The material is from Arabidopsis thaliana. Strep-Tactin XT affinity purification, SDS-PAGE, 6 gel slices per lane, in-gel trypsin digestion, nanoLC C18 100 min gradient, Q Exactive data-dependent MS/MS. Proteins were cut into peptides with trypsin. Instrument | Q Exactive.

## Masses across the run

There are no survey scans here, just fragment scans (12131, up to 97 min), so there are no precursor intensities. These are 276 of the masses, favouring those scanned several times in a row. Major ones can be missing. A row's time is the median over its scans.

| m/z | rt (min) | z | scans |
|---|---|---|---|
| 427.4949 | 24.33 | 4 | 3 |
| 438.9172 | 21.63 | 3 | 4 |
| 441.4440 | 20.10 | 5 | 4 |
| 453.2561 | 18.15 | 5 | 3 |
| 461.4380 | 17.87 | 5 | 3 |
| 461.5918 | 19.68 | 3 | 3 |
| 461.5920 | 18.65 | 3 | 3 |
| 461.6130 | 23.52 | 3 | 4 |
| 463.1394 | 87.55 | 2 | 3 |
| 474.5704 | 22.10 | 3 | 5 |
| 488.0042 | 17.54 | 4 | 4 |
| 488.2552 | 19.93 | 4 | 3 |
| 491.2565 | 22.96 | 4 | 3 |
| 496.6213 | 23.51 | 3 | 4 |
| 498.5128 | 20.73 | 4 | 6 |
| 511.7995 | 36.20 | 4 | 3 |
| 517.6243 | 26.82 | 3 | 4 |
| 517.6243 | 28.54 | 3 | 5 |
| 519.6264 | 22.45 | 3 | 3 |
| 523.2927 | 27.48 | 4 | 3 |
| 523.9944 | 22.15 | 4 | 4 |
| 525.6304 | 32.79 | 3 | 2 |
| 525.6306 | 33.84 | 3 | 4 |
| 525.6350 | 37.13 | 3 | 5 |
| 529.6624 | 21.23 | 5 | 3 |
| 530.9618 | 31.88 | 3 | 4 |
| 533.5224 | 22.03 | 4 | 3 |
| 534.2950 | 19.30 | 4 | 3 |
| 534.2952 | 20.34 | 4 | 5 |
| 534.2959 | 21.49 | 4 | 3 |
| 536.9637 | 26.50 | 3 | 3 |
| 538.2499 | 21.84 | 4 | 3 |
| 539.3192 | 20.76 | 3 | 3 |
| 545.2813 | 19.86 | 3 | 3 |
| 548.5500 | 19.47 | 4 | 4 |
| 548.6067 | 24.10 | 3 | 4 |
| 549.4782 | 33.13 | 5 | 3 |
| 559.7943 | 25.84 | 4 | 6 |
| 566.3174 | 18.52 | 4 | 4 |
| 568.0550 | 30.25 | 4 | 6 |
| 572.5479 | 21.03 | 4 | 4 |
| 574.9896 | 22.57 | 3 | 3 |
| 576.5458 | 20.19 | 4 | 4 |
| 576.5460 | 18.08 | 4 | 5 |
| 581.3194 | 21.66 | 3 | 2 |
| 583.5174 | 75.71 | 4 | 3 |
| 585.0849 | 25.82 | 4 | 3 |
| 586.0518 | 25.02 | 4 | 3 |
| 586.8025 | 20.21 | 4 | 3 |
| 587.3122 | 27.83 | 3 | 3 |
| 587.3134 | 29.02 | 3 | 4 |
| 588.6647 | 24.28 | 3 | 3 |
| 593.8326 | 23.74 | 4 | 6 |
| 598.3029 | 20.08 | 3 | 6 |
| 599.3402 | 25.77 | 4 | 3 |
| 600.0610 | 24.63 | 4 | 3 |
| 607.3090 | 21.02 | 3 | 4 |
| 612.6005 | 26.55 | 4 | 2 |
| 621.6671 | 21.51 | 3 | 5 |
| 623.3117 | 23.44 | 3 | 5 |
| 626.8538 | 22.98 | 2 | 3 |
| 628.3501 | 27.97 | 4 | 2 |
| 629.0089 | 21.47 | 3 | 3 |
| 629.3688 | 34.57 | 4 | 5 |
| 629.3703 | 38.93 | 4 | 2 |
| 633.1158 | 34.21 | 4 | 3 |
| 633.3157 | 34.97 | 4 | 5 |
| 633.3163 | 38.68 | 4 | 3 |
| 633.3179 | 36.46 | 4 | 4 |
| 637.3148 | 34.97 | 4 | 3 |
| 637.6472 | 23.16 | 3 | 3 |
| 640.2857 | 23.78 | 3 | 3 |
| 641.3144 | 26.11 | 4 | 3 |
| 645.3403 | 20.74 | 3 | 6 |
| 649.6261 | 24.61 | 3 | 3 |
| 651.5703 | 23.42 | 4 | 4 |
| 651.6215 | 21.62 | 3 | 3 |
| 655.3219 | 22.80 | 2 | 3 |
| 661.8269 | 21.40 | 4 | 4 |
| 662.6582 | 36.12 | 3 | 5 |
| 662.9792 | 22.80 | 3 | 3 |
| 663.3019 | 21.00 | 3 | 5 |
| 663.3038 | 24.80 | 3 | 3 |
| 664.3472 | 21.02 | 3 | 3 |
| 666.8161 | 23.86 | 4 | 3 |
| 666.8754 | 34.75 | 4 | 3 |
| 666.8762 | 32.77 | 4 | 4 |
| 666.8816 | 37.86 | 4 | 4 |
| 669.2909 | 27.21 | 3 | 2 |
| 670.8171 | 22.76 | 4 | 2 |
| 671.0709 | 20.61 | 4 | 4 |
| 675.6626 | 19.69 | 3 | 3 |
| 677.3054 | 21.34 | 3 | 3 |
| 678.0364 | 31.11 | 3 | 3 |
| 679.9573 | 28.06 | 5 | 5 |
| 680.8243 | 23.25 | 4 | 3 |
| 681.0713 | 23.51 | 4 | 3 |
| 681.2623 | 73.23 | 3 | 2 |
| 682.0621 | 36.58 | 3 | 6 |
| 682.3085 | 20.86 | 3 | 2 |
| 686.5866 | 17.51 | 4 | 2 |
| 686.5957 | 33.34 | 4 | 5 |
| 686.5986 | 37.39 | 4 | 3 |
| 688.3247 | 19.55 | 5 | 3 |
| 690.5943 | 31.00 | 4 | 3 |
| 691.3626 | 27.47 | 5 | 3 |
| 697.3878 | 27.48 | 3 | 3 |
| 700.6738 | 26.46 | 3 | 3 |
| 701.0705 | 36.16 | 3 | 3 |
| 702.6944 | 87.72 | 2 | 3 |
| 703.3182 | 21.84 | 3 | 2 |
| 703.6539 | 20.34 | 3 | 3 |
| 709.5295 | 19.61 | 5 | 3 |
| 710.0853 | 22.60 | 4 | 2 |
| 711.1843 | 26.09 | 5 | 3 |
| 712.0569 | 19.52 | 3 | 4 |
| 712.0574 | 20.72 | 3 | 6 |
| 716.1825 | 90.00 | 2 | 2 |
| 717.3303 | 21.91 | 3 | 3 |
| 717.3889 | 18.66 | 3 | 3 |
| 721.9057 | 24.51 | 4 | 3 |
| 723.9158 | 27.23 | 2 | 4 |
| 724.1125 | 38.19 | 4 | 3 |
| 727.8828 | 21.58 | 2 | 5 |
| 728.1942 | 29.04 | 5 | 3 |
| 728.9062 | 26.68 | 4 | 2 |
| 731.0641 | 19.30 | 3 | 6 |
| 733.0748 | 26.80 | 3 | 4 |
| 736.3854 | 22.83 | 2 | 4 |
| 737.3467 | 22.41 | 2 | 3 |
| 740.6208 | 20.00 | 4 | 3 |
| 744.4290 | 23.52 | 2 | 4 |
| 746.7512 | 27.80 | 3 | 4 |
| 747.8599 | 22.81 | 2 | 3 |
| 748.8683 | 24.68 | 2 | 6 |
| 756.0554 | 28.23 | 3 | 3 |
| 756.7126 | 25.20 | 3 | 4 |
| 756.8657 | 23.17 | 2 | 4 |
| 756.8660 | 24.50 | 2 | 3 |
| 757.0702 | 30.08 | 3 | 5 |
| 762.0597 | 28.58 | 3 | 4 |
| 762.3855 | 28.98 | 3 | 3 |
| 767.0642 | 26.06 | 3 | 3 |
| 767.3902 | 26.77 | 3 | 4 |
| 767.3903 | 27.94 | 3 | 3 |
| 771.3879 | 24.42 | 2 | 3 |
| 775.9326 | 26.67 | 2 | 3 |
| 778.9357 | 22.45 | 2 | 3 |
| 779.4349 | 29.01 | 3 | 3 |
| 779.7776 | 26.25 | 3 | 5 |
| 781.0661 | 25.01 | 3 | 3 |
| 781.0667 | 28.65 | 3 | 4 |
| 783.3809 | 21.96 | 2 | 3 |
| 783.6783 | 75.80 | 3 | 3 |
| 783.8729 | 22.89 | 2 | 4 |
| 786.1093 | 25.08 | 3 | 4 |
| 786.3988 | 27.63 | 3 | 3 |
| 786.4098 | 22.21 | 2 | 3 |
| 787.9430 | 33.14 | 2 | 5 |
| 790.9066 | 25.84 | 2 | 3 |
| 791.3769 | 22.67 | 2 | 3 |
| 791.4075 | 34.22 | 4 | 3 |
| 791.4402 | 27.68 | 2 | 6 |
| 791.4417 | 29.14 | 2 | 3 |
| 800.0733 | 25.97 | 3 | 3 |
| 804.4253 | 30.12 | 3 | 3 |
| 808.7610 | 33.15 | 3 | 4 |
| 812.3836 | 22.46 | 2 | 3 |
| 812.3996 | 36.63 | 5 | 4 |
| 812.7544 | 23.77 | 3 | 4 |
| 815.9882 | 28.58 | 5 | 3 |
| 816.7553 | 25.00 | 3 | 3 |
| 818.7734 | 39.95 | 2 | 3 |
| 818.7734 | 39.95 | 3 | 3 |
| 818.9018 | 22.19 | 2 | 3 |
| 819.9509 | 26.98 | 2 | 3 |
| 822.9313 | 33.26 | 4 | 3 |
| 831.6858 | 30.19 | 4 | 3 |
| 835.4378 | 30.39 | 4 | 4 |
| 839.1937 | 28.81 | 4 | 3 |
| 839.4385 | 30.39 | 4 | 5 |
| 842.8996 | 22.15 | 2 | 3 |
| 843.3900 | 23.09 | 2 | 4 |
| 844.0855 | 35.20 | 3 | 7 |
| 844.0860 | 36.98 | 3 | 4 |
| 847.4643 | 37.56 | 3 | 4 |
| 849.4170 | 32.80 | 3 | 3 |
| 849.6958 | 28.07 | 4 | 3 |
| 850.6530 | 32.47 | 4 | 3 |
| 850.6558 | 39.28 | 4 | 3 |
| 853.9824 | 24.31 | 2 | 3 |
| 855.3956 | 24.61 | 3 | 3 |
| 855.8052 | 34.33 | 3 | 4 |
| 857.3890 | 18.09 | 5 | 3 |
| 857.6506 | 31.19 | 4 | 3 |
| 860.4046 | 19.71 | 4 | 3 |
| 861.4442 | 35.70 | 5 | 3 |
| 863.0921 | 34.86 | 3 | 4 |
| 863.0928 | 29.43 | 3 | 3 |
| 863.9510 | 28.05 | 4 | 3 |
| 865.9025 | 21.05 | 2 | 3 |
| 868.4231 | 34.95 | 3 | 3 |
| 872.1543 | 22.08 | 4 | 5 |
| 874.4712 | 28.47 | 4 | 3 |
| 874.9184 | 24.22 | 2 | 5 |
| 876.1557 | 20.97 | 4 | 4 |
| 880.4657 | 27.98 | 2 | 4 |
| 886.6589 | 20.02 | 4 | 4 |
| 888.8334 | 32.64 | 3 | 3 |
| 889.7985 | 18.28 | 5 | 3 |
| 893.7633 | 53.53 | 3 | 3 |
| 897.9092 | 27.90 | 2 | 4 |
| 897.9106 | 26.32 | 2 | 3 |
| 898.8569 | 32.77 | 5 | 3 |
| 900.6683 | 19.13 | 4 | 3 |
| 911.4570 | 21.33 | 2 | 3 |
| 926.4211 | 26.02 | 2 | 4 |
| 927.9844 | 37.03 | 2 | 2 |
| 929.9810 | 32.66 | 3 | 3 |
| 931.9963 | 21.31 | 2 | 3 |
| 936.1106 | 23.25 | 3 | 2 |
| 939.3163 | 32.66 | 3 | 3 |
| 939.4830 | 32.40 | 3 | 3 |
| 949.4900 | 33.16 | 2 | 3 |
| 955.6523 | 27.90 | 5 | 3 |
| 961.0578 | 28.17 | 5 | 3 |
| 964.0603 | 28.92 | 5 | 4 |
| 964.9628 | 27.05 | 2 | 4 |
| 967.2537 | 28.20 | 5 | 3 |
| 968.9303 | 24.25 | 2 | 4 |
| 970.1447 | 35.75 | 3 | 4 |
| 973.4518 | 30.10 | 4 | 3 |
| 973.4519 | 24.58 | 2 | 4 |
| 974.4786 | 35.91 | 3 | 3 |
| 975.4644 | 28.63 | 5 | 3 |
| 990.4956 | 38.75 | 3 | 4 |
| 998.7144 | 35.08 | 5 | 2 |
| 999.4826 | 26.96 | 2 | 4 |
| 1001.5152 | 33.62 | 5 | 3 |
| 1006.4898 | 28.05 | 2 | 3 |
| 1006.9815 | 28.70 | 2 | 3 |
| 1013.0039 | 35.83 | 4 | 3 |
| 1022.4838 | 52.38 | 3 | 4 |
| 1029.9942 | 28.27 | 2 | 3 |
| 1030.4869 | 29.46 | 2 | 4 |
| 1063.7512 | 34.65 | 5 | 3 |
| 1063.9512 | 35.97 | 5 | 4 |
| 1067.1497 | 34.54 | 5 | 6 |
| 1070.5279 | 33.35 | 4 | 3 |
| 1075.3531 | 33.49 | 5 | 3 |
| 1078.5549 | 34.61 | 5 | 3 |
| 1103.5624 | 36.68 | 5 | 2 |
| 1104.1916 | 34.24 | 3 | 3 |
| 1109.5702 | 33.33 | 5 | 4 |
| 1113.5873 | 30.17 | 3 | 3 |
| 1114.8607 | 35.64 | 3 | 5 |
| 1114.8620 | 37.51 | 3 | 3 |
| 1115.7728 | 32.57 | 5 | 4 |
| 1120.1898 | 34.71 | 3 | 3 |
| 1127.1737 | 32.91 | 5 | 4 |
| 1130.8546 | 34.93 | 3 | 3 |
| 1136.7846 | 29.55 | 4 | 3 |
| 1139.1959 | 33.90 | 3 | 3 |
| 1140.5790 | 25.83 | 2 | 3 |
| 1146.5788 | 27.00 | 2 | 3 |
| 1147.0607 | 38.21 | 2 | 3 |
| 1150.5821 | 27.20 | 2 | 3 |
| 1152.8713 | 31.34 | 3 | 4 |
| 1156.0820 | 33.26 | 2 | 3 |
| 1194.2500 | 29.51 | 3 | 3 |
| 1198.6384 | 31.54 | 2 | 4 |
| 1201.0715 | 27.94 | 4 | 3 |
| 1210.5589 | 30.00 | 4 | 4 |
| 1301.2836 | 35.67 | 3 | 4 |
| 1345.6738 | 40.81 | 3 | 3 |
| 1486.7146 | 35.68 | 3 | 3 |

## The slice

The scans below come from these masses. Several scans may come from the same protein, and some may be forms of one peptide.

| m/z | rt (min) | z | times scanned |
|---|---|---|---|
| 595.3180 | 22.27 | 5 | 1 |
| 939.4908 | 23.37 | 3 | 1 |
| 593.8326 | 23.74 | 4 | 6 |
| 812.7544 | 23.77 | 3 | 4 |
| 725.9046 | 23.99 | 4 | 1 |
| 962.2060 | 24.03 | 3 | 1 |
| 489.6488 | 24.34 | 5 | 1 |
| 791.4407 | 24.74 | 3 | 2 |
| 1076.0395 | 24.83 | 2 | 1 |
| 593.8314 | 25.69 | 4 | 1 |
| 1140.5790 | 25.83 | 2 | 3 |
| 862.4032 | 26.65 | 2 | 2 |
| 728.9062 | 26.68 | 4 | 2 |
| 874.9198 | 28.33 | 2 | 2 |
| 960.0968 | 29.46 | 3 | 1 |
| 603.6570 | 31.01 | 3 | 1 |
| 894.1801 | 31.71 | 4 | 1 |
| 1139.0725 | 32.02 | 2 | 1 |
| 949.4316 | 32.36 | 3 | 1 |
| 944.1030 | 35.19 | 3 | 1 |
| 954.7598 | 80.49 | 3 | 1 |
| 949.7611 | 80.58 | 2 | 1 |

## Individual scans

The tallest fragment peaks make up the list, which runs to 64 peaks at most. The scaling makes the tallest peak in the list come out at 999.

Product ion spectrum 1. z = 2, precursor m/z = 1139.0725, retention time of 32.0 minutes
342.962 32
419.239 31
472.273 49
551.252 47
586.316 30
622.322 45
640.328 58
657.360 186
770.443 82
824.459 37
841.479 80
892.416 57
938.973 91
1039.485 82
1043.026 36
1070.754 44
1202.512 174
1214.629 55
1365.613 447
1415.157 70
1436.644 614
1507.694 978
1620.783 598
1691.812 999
Possible peptides:
- SELAK(cam)ALAAYYFGSEEAMIR [0.30]
- (cam)-SELAKALAAYYFGSEEAMIR [0.05]
Source protein: Chaperone protein ClpC1, chloroplastic (CLPC1, Q9FI56) (or a close relative), if the peptide is right
Peak identities (first sequence): 419.239 y3 | 892.416 y8 | 1039.485 y9 | 1365.613 y11 | 1436.644 y12 | 1507.694 y13 | 1620.783 y14 | 1691.812 y15 | 938.973 y16²⁺ | 586.316 b5 | 657.360 b6 | 770.443 b7 | 841.479 b8 | 472.273 y4-H2O | 640.328 b6-NH3 | 824.459 b8-NH3

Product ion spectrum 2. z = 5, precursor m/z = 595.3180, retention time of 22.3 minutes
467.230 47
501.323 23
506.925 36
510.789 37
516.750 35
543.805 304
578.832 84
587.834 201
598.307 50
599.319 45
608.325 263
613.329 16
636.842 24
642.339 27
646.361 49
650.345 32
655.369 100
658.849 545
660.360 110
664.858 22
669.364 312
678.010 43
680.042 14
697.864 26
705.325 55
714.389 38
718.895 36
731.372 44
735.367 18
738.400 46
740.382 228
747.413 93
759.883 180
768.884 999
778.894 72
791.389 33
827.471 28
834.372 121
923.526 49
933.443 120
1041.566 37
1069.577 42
Possible peptides:
- HTVSKLIGSPPGYVGYTEGGQLTEAVRR [0.90]
Source protein: Chaperone protein ClpC1, chloroplastic (CLPC1, Q9FI56) (or a close relative)
Peak identities: 501.323 y4 | 543.805 y10²⁺ | 608.325 y11²⁺ | 658.849 y12²⁺ | 740.382 y13²⁺ | 768.884 y14²⁺ | 923.526 b9 | 510.789 b10²⁺ | 587.834 b12²⁺ | 669.364 b13²⁺ | 718.895 b14²⁺ | 747.413 b15²⁺ | 714.389 y6-NH3 | 827.471 y7-NH3 | 1069.577 y10-NH3 | 599.319 y11-H2O²⁺ | 650.345 y12-NH3²⁺ | 731.372 y13-H2O²⁺ | 759.883 y14-H2O²⁺ | 578.832 b12-H2O²⁺ | 660.360 b13-H2O²⁺ | 738.400 b15-H2O²⁺

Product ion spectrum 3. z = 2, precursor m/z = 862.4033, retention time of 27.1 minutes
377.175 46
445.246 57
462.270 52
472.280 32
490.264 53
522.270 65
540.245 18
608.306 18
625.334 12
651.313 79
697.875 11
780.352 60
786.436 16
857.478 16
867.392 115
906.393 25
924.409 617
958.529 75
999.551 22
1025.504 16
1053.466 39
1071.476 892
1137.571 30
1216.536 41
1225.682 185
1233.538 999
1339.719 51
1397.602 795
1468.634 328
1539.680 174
Possible peptides:
- ALAAYYFGSEEAM(diox)IR [0.85]
Source protein: Chaperone protein ClpC1, chloroplastic (CLPC1, Q9FI56) (or a close relative)
Peak identities: 522.270 y4 | 651.313 y5 | 780.352 y6 | 867.392 y7 | 924.409 y8 | 1071.476 y9 | 1397.602 y11 | 1468.634 y12 | 1539.680 y13 | 490.264 b5 | 906.393 y8-H2O | 1053.466 y9-H2O | 1216.536 y10-H2O | 462.270 a5

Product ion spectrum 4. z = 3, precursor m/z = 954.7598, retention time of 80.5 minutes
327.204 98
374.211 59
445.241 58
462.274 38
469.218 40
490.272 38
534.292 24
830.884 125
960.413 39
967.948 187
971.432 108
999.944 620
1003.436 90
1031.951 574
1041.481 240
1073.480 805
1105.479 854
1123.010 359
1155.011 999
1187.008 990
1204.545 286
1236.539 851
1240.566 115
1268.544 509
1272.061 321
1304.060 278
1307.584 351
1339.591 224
Possible peptides:
- ALAAYYFGSEEAM(ox)IRLDM(ox)SEFMER [0.40]
- ALAAYYFGSEEAMIRLDM(ox)SEFM(ox)ER [0.35]
- ALAAYYFGSEEAM(ox)IRLDMSEFM(ox)ER [0.10]
Source protein: Chaperone protein ClpC1, chloroplastic (CLPC1, Q9FI56) (or a close relative)
Peak identities (first sequence): 830.884 y13²⁺ | 1003.436 y16²⁺ | 1031.951 y17²⁺ | 1105.479 y18²⁺ | 1187.008 y19²⁺ | 1268.544 y20²⁺ | 1304.060 y21²⁺ | 1339.591 y22²⁺ | 327.204 b4 | 490.272 b5 | 1073.480 b10 | 971.432 y16-CH4SO²⁺ | 999.944 y17-CH4SO²⁺ | 1155.011 y19-CH4SO²⁺ | 1236.539 y20-CH4SO²⁺ | 1272.061 y21-CH4SO²⁺ | 1307.584 y22-CH4SO²⁺ | 462.274 a5

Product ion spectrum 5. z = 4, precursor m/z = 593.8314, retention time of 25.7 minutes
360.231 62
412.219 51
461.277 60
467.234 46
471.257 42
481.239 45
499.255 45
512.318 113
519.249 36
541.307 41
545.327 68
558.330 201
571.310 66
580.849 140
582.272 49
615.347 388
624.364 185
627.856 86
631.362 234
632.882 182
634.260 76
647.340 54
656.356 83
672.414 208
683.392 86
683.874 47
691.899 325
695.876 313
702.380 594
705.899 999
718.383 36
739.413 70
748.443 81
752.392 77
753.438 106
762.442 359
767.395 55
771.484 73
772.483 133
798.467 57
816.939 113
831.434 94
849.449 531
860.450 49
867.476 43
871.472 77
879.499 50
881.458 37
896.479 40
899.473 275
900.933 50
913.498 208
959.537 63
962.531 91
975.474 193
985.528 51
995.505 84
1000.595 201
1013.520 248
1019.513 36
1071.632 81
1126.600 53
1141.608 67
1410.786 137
Possible peptides: not identified

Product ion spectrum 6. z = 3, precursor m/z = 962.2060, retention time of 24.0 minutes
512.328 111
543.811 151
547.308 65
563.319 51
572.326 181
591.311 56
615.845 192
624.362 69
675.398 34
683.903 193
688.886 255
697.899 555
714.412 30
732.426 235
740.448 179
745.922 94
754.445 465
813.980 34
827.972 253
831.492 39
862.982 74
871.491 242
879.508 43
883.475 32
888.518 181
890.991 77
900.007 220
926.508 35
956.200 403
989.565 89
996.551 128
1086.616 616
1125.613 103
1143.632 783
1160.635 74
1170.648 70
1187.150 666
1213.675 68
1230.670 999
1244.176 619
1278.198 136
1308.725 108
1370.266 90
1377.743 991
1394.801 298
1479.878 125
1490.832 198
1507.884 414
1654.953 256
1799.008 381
Possible peptides:
- VGLKNPNRPIASFIFSGPTGVGKSELAK [0.99]
Source protein: Chaperone protein ClpC1, chloroplastic (CLPC1, Q9FI56) (or a close relative)
Peak identities: 547.308 y5 | 675.398 y6 | 732.426 y7 | 831.492 y8 | 888.518 y9 | 989.565 y10 | 1086.616 y11 | 543.811 y11²⁺ | 1143.632 y12 | 572.326 y12²⁺ | 1230.670 y13 | 615.845 y13²⁺ | 1377.743 y14 | 1490.832 y15 | 745.922 y15²⁺ | 1187.150 y23²⁺ | 1244.176 y24²⁺ | 512.328 b5 | 879.508 b8 | 624.362 b12²⁺ | 1394.801 b13 | 697.899 b13²⁺ | 1507.884 b14 | 754.445 b14²⁺ | 1654.953 b15 | 827.972 b15²⁺ | 871.491 b16²⁺ | 1799.008 b17 | 900.007 b17²⁺ | 714.412 y7-H2O | 1125.613 y12-H2O | 563.319 y12-H2O²⁺ | 688.886 b13-H2O²⁺ | 862.982 b16-NH3²⁺ | 890.991 b17-H2O²⁺ | 1160.635 b23-H2O²⁺ | 1479.878 a14 | 956.200 parent-H2O³⁺

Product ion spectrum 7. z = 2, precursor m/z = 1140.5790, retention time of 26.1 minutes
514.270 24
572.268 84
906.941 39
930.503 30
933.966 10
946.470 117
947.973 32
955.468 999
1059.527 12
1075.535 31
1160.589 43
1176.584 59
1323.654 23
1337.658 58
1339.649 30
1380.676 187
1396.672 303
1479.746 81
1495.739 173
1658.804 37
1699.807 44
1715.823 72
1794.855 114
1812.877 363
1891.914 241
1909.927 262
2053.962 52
Possible peptides: unidentified

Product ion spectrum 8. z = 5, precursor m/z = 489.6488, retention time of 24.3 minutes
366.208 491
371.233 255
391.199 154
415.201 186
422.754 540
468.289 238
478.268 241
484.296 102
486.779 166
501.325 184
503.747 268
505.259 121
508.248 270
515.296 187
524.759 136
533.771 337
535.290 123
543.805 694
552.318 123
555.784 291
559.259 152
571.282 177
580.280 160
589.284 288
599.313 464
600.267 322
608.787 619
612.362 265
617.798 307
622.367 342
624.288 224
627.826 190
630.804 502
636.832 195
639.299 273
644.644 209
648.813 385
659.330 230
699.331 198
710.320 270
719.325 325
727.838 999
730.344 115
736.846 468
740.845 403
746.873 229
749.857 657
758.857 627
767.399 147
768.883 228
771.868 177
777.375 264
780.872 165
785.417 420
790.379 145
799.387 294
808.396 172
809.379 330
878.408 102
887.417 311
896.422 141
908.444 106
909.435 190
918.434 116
Possible peptides:
- LIGSPPGYVGYTEGGQLTEAVRR + an aluminium ion in place of three protons (+23.958 Da) (site open) [0.90]
Source protein: Chaperone protein ClpC1, chloroplastic (CLPC1, Q9FI56) (or a close relative)
Peak identities: 501.325 y4 | 366.208 y6²⁺ | 422.754 y7²⁺ | 486.779 y8²⁺ | 515.296 y9²⁺ | 543.805 y10²⁺ | 780.872 y14²⁺ | 371.233 b4 | 468.289 b5 | 622.367 b7 | 785.417 b8 | 484.296 y4-NH3 | 612.362 y5-H2O | 478.268 y8-NH3²⁺ | 535.290 y10-NH3²⁺ | 771.868 y14-H2O²⁺ | 767.399 b8-H2O | 415.201 PPGY internal

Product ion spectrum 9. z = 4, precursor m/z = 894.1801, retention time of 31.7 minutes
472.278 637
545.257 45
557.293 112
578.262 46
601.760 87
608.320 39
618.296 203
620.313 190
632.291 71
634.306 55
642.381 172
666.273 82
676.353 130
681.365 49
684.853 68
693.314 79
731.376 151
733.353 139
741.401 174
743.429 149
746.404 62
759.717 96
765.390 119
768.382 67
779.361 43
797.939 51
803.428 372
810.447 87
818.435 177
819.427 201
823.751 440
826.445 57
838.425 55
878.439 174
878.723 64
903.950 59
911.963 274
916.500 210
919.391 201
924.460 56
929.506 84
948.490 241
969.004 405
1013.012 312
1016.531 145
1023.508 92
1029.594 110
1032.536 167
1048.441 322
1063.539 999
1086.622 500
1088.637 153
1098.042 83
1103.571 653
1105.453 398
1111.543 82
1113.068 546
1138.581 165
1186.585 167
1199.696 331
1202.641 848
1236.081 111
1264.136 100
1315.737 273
Possible peptides:
- SKAESETGEEGPM(ox)VTESDIQHIVSSWTGIPVEK [0.98]
Source protein: Chaperone protein ClpC1, chloroplastic (CLPC1, Q9FI56)
Peak identities: 472.278 y4 | 642.381 y6 | 743.429 y7 | 929.506 y8 | 1016.531 y9 | 1103.571 y10 | 1202.641 y11 | 1315.737 y12 | 948.490 y17²⁺ | 1013.012 y18²⁺ | 1063.539 y19²⁺ | 1113.068 y20²⁺ | 1186.585 y21²⁺ | 823.751 y22³⁺ | 632.291 b6 | 919.391 b9 | 1048.441 b10 | 1105.453 b11 | 601.760 b12²⁺ | 1236.081 b23²⁺ | 666.273 b13-H2O²⁺

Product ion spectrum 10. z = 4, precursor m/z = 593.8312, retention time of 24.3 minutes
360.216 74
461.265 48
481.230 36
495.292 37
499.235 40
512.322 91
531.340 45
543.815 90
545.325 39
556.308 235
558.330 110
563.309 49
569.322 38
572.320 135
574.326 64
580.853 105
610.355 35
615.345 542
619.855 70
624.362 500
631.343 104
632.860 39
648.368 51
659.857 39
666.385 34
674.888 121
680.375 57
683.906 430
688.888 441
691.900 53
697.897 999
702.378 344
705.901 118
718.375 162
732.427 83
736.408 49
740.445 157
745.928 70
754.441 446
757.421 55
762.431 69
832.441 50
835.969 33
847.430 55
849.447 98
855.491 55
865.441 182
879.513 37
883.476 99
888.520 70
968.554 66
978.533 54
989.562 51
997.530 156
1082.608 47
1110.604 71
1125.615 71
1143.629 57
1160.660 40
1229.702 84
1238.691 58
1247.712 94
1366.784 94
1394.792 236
Against scan 6, this peptide measures about 512.30 Da lighter. Shared peaks include that scan's b5, b8, b12²⁺, b13, b13²⁺ and b14²⁺. Moved by the same mass: scan 6's y11 to 574.326 (y6 here), y12 to 631.343 (y7 here), y13 to 718.375 (y8 here), y14 to 865.441 (y9 here), y15 to 978.533 (y10 here).
Possible peptides:
- VGLKNPNRPIASFIFSGP(ox)TGVGK [0.70]
Source protein: Chaperone protein ClpC1, chloroplastic (CLPC1, Q9FI56) (or a close relative), if the peptide is right
Peak identities: 461.265 y5 | 574.326 y6 | 631.343 y7 | 718.375 y8 | 865.441 y9 | 978.533 y10 | 1125.615 y11 | 563.309 y11²⁺ | 512.322 b5 | 879.513 b8 | 545.325 b10²⁺ | 580.853 b11²⁺ | 1247.712 b12 | 624.362 b12²⁺ | 1394.792 b13 | 697.897 b13²⁺ | 754.441 b14²⁺ | 556.308 y6-H2O | 847.430 y9-H2O | 495.292 b5-NH3 | 1229.702 b12-H2O | 688.888 b13-H2O²⁺ | 745.928 b14-NH3²⁺

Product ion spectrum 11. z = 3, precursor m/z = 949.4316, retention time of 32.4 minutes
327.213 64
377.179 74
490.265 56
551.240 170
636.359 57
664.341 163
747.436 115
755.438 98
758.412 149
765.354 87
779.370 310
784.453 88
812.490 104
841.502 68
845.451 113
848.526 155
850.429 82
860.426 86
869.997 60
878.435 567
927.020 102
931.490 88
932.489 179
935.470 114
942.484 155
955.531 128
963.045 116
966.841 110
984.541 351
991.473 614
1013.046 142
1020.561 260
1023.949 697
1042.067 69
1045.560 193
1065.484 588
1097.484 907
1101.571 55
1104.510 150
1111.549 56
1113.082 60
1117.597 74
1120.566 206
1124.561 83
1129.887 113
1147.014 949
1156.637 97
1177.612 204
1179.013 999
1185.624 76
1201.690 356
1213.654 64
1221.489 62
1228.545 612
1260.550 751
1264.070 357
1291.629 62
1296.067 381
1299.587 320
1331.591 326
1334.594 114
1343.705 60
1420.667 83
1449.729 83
Possible peptides:
- ALAAYYFGSEEAMIRLDM(ox)SEFMER [0.65]
- ALAAYYFGSEEAM(ox)IRLDMSEFMER [0.15]
- ALAAYYFGSEEAMIRLDMSEFM(ox)ER [0.15]
Source protein: Chaperone protein ClpC1, chloroplastic (CLPC1, Q9FI56) (or a close relative)
Peak identities (first sequence): 1023.949 y17²⁺ | 1097.484 y18²⁺ | 1179.013 y19²⁺ | 1260.550 y20²⁺ | 1296.067 y21²⁺ | 1331.591 y22²⁺ | 490.265 b5 | 1065.484 y18-CH4SO²⁺ | 1147.014 y19-CH4SO²⁺ | 1228.545 y20-CH4SO²⁺ | 1264.070 y21-CH4SO²⁺ | 1299.587 y22-CH4SO²⁺

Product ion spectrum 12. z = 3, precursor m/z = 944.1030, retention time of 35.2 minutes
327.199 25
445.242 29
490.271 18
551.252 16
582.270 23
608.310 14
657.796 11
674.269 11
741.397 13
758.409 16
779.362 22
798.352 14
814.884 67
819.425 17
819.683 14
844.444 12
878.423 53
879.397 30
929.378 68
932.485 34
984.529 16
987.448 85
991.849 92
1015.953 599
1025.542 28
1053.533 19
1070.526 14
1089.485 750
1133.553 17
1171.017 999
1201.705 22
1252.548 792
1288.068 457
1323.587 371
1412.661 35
Possible peptides:
- ALAAYYFGSEEAMIRLDMSEFMER [0.99]
Source protein: Chaperone protein ClpC1, chloroplastic (CLPC1, Q9FI56) (or a close relative)
Peak identities: 582.270 y4 | 798.352 y6 | 929.378 y7 | 779.362 y12²⁺ | 814.884 y13²⁺ | 879.397 y14²⁺ | 987.448 y16²⁺ | 1015.953 y17²⁺ | 1089.485 y18²⁺ | 1171.017 y19²⁺ | 1252.548 y20²⁺ | 1288.068 y21²⁺ | 1323.587 y22²⁺ | 327.199 b4 | 490.271 b5

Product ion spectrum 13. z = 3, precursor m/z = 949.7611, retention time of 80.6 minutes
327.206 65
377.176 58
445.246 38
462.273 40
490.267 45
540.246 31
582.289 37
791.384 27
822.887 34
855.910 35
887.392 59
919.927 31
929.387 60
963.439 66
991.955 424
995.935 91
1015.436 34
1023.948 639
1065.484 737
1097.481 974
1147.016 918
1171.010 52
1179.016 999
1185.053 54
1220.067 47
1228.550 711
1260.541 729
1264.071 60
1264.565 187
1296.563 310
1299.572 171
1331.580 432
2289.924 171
Possible peptides:
- ALAAYYFGSEEAM(ox)IRLDMSEFMER with an M+1 precursor [0.80]
- ALAAYYFGSEEAMIRLDM(ox)SEFMER with an M+1 precursor [0.10]
Source protein: Chaperone protein ClpC1, chloroplastic (CLPC1, Q9FI56) (or a close relative)
Peak identities (first sequence): 929.387 y7 | 822.887 y13²⁺ | 887.392 y14²⁺ | 1023.948 y17²⁺ | 1097.481 y18²⁺ | 1179.016 y19²⁺ | 1260.541 y20²⁺ | 1331.580 y22²⁺ | 327.206 b4 | 490.267 b5 | 1296.563 y10-NH3 | 991.955 y17-CH4SO²⁺ | 1015.436 y17-NH3²⁺ | 1065.484 y18-CH4SO²⁺ | 1147.016 y19-CH4SO²⁺ | 1228.550 y20-CH4SO²⁺ | 462.273 a5

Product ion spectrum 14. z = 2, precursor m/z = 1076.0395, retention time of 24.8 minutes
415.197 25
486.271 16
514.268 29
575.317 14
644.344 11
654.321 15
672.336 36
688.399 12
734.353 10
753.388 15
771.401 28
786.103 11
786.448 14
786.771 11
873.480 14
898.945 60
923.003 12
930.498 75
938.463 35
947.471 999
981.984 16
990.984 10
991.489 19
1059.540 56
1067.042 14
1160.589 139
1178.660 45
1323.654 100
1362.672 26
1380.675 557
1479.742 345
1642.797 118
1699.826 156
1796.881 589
Possible peptides:
- IGSPPGYVGYTEGGQLTEAVR [0.99]
Source protein: Chaperone protein ClpC1, chloroplastic (CLPC1, Q9FI56) (or a close relative)
Peak identities: 575.317 y5 | 688.399 y6 | 873.480 y8 | 930.498 y9 | 1059.540 y10 | 1160.589 y11 | 1323.654 y12 | 1380.675 y13 | 1479.742 y14 | 1642.797 y15 | 1699.826 y16 | 1796.881 y17 | 898.945 y17²⁺ | 947.471 y18²⁺ | 990.984 y19²⁺ | 672.336 b7 | 771.401 b8 | 991.489 b10 | 1362.672 y13-H2O | 938.463 y18-H2O²⁺ | 981.984 y19-H2O²⁺ | 654.321 b7-H2O | 753.388 b8-H2O | 644.344 a7 | 1067.042 parent-H2O²⁺ | 415.197 PPGY internal | 514.268 PPGYV internal

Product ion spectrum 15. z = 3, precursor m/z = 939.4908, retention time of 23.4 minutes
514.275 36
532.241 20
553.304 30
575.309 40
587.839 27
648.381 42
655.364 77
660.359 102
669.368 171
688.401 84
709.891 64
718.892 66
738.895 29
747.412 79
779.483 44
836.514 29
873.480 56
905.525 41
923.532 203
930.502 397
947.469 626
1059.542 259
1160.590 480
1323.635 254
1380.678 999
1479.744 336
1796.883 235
Relative to scan 2, the neutral mass is about 156.10 Da lighter. Recurring here: that scan's b9, b12²⁺, b13²⁺, b14²⁺ and b15²⁺.
Possible peptides:
- HTVSKLIGSPPGYVGYTEGGQLTEAVR [0.99]
Source protein: Chaperone protein ClpC1, chloroplastic (CLPC1, Q9FI56) (or a close relative)
Peak identities: 575.309 y5 | 688.401 y6 | 873.480 y8 | 930.502 y9 | 1059.542 y10 | 1160.590 y11 | 1323.635 y12 | 1380.678 y13 | 1479.744 y14 | 1796.883 y17 | 947.469 y18²⁺ | 553.304 b5 | 779.483 b7 | 836.514 b8 | 923.532 b9 | 587.839 b12²⁺ | 669.368 b13²⁺ | 718.892 b14²⁺ | 747.412 b15²⁺ | 648.381 b6-H2O | 905.525 b9-H2O | 660.359 b13-H2O²⁺ | 709.891 b14-H2O²⁺ | 738.895 b15-NH3²⁺

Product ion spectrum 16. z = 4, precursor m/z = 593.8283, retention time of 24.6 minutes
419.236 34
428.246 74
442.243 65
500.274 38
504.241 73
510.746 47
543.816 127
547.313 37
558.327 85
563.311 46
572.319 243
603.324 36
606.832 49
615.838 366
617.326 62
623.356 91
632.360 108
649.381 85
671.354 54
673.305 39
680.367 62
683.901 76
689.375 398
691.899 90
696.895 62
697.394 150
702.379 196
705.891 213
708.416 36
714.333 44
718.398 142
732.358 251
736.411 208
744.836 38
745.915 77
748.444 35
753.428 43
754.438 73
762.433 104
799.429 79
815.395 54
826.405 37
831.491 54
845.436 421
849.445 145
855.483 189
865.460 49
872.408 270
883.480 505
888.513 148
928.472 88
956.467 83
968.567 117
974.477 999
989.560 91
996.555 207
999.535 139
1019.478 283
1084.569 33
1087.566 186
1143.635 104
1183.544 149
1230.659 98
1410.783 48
Possible peptides:
- VGLKNP(ox)NRPIASFIFSGPTGVGK [0.20]
- VGLKNPNRP(ox)IASFIFSGPTGVGK [0.20]
Source protein: Chaperone protein ClpC1, chloroplastic (CLPC1, Q9FI56) (or a close relative), if the peptide is right
Peak identities (first sequence): 558.327 y6 | 702.379 y8 | 849.445 y9 | 632.360 b12²⁺ | 1410.783 b13 | 705.891 b13²⁺ | 762.433 b14²⁺ | 865.460 y17-H2O²⁺ | 623.356 b12-H2O²⁺ | 696.895 b13-H2O²⁺ | 697.394 b13-NH3²⁺ | 753.428 b14-H2O²⁺

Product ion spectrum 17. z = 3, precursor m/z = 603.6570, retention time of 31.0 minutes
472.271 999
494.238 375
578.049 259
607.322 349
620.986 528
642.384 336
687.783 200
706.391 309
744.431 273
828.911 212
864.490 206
Possible peptides:
- DIQHIVSSWTGIPVEK [0.90]
Source protein: Chaperone protein ClpC1, chloroplastic (CLPC1, Q9FI56)
Peak identities: 642.384 y6 | 494.238 b4 | 607.322 b5 | 706.391 b6

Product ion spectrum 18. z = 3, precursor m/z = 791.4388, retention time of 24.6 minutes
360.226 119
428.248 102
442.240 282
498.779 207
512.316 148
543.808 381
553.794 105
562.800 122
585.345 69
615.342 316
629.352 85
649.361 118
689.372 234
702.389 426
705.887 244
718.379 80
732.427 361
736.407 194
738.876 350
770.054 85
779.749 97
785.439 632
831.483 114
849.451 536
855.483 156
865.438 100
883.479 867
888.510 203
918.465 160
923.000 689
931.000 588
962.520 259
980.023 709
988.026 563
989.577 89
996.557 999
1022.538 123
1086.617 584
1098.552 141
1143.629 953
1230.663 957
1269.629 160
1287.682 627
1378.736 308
Possible peptides:
- VGLKNP(ox)NRPIASFIFSGPTGVGK [0.20]
- VGLKNPNRP(ox)IASFIFSGPTGVGK [0.20]
Source protein: Chaperone protein ClpC1, chloroplastic (CLPC1, Q9FI56) (or a close relative), if the peptide is right
Peak identities (first sequence): 360.226 y4 | 615.342 y7 | 702.389 y8 | 849.451 y9 | 962.520 y10 | 931.000 y18²⁺ | 988.026 y19²⁺ | 512.316 b5 | 705.887 b13²⁺ | 785.439 parent-H2O³⁺

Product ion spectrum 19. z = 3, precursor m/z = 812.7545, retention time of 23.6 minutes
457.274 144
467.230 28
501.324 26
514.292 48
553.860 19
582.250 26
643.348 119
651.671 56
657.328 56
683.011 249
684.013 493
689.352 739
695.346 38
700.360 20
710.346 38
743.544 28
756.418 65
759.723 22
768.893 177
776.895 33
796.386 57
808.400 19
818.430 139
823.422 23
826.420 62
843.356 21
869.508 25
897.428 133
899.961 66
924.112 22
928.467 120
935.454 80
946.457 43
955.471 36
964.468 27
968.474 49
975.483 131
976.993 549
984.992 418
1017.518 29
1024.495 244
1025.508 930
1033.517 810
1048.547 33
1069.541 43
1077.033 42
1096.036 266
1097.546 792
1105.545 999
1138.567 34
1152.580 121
Possible peptides:
- LIGSPP(ox)GYVGYTEGGQLTEAVRR [0.35]
Source protein: Chaperone protein ClpC1, chloroplastic (CLPC1, Q9FI56) (or a close relative), if the peptide is right
Peak identities: 501.324 y4 | 768.893 y14²⁺ | 818.430 y15²⁺ | 899.961 y16²⁺ | 928.467 y17²⁺ | 984.992 y18²⁺ | 1033.517 y19²⁺ | 1077.033 y20²⁺ | 1105.545 y21²⁺

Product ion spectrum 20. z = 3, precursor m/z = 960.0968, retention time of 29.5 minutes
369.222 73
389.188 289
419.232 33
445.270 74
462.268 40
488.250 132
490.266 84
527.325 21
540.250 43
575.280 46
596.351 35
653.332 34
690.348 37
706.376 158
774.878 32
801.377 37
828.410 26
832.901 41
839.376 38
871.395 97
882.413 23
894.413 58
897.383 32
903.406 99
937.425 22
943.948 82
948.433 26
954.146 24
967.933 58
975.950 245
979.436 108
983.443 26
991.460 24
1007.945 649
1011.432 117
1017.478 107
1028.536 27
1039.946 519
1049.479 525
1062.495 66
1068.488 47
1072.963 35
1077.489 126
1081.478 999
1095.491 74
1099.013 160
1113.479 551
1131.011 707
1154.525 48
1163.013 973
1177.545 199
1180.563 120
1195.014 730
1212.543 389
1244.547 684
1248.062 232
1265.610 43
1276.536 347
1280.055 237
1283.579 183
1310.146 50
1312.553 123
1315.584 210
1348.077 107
Possible peptides:
- ALAAYYFGSEEAMIRLDM(ox)SEFM(diox)ER [0.25]
- ALAAYYFGSEEAM(ox)IRLDM(diox)SEFMER [0.10]
Source protein: Chaperone protein ClpC1, chloroplastic (CLPC1, Q9FI56) (or a close relative), if the peptide is right
Peak identities (first sequence): 903.406 y14²⁺ | 967.933 y15²⁺ | 1011.432 y16²⁺ | 1039.946 y17²⁺ | 1113.479 y18²⁺ | 1195.014 y19²⁺ | 1276.536 y20²⁺ | 490.266 b5 | 653.332 b6 | 1068.488 b19²⁺ | 871.395 y14-CH4SO²⁺ | 979.436 y16-CH4SO²⁺ | 1007.945 y17-CH4SO²⁺ | 1081.478 y18-CH4SO²⁺ | 1163.013 y19-CH4SO²⁺ | 1244.547 y20-CH4SO²⁺ | 828.410 b15-H2O²⁺ | 462.268 a5 | 419.232 LAAY internal

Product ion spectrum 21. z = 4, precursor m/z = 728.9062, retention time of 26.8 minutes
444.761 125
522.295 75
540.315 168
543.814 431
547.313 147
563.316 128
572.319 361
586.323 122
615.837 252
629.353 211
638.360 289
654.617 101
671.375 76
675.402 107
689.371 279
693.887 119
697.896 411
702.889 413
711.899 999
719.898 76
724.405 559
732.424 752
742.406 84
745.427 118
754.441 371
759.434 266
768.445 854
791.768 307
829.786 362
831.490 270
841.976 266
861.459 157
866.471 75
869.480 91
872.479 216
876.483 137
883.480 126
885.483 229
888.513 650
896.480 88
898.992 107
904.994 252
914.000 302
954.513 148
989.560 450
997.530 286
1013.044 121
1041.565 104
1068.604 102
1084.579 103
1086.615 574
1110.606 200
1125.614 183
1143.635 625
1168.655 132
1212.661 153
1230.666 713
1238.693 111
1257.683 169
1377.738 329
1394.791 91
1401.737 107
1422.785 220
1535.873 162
Against scan 6, the neutral mass is about 28.00 Da heavier. Recurring here: scan 6's y10, y11, y11²⁺, y12, y12²⁺, y13, y13²⁺ and y14. Shifted by that mass, divided by the ion's charge: that scan's b5 to 540.315, b12²⁺ to 638.360, b13 to 1422.785, b13²⁺ to 711.899, b14 to 1535.873.
Possible peptides:
- (fo)-VGLKNPNRPIASFIFSGPTGVGKSELAK [0.75]
Source protein: Chaperone protein ClpC1, chloroplastic (CLPC1, Q9FI56) (or a close relative), if the peptide is right
Peak identities: 547.313 y5 | 675.402 y6 | 732.424 y7 | 831.490 y8 | 888.513 y9 | 444.761 y9²⁺ | 989.560 y10 | 1086.615 y11 | 543.814 y11²⁺ | 1143.635 y12 | 572.319 y12²⁺ | 1230.666 y13 | 615.837 y13²⁺ | 1377.738 y14 | 689.371 y14²⁺ | 791.768 y23³⁺ | 829.786 y24³⁺ | 872.479 y25³⁺ | 654.617 y25⁴⁺ | 540.315 b5 | 638.360 b12²⁺ | 1422.785 b13 | 711.899 b13²⁺ | 1535.873 b14 | 768.445 b14²⁺ | 841.976 b15²⁺ | 885.483 b16²⁺ | 914.000 b17²⁺ | 1013.044 b19²⁺ | 1041.565 b20²⁺ | 861.459 b25³⁺ | 1068.604 y11-H2O | 1125.614 y12-H2O | 563.316 y12-H2O²⁺ | 1212.661 y13-H2O | 629.353 b12-H2O²⁺ | 702.889 b13-H2O²⁺ | 759.434 b14-H2O²⁺ | 876.483 b16-H2O²⁺ | 904.994 b17-H2O²⁺ | 1110.606 b22-H2O²⁺ | 1394.791 a13 | 724.405 parent-H2O⁴⁺

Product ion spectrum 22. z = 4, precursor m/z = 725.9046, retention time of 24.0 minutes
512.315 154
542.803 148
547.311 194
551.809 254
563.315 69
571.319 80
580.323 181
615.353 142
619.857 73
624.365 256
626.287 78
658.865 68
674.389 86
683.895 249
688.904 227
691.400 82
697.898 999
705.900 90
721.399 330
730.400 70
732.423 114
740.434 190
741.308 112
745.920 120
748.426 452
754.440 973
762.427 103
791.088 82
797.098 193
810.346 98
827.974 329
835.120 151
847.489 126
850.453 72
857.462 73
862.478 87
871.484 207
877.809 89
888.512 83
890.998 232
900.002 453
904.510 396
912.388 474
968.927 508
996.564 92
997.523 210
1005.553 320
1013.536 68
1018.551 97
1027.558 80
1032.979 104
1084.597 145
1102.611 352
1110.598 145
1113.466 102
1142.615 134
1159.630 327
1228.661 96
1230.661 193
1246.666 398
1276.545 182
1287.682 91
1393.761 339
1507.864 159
Possible peptides: no peptide assigned

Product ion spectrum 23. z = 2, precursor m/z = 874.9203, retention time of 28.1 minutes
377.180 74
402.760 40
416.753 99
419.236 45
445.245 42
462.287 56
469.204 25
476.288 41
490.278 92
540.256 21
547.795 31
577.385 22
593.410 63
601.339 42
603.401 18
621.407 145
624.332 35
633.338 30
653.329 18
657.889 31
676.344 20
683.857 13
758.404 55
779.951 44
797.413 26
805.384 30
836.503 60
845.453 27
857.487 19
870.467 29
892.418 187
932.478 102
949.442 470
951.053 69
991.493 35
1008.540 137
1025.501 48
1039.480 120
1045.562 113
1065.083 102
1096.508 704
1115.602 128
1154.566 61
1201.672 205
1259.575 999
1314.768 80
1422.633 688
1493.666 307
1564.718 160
Against scan 3, this peptide measures about 25.03 Da heavier. Moved by the same mass: that scan's y5 to 676.344, y6 to 805.384, y7 to 892.418, y8 to 949.442, y9 to 1096.508.
Possible peptides:
- ALAAYYFGSEE(cam)AMIR [0.70]
Source protein: Chaperone protein ClpC1, chloroplastic (CLPC1, Q9FI56) (or a close relative), if the peptide is right
Peak identities: 419.236 y3 | 490.278 y4 | 676.344 y5 | 805.384 y6 | 892.418 y7 | 949.442 y8 | 1096.508 y9 | 1422.633 y11 | 1493.666 y12 | 1564.718 y13 | 653.329 b6 | 1259.575 b11 | 469.204 AAYY internal

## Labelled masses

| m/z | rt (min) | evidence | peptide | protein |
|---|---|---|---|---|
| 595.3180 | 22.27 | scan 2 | HTVSKLIGSPPGYVGYTEGGQLTEAVRR | CLPC1 (or a close relative) |
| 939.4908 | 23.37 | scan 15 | HTVSKLIGSPPGYVGYTEGGQLTEAVR | CLPC1 (or a close relative) |
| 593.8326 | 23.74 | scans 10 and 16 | VGLKNPNRPIASFIFSGP(ox)TGVGK (uncertain) | CLPC1 (or a close relative), if the peptide is right |
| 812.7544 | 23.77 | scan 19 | LIGSPP(ox)GYVGYTEGGQLTEAVRR (only a guess) | CLPC1 (or a close relative), if the peptide is right |
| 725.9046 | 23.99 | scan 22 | unknown | - |
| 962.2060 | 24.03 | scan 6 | VGLKNPNRPIASFIFSGPTGVGKSELAK | CLPC1 (or a close relative) |
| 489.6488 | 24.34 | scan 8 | LIGSPPGYVGYTEGGQLTEAVRR and an aluminium ion in place of three protons (+23.958 Da), position not fixed by the fragments | CLPC1 (or a close relative) |
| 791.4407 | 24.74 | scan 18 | VGLKNP(ox)NRPIASFIFSGPTGVGK (only a guess) | CLPC1 (or a close relative), if the peptide is right |
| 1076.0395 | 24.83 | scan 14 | IGSPPGYVGYTEGGQLTEAVR | CLPC1 (or a close relative) |
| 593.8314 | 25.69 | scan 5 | unknown | - |
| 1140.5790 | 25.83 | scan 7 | unknown | - |
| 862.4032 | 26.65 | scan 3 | ALAAYYFGSEEAM(diox)IR | CLPC1 (or a close relative) |
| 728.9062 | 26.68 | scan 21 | (fo)-VGLKNPNRPIASFIFSGPTGVGKSELAK (uncertain) | CLPC1 (or a close relative), if the peptide is right |
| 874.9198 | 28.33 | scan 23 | ALAAYYFGSEE(cam)AMIR (uncertain) | CLPC1 (or a close relative), if the peptide is right |
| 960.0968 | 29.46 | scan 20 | ALAAYYFGSEEAMIRLDM(ox)SEFM(diox)ER (only a guess) | CLPC1 (or a close relative), if the peptide is right |
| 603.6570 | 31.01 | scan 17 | DIQHIVSSWTGIPVEK | CLPC1 |
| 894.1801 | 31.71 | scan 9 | SKAESETGEEGPM(ox)VTESDIQHIVSSWTGIPVEK | CLPC1 |
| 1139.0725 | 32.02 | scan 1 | SELAK(cam)ALAAYYFGSEEAMIR (only a guess) | CLPC1 (or a close relative), if the peptide is right |
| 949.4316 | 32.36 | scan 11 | ALAAYYFGSEEAMIRLDM(ox)SEFMER (site uncertain) | CLPC1 (or a close relative) |
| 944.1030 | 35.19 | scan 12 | ALAAYYFGSEEAMIRLDMSEFMER | CLPC1 (or a close relative) |
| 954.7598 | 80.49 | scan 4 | ALAAYYFGSEEAM(ox)IRLDM(ox)SEFMER (site uncertain) | CLPC1 (or a close relative) |
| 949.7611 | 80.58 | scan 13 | ALAAYYFGSEEAM(ox)IRLDMSEFMER with an M+1 precursor (site uncertain) | CLPC1 (or a close relative) |

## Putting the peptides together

- Scans 2, 3, 4, 6, 8, 9, 11, 12, 13, 14, 15 and 17: 9 peptides of Chaperone protein ClpC1, chloroplastic (CLPC1, Q9FI56). These scans cover residues 558-590 and 629-708 of its 929 residues. 7 of the peptides could also come from a close relative. Scans 1, 10, 16, 18, 19, 20, 21 and 23 may belong here too.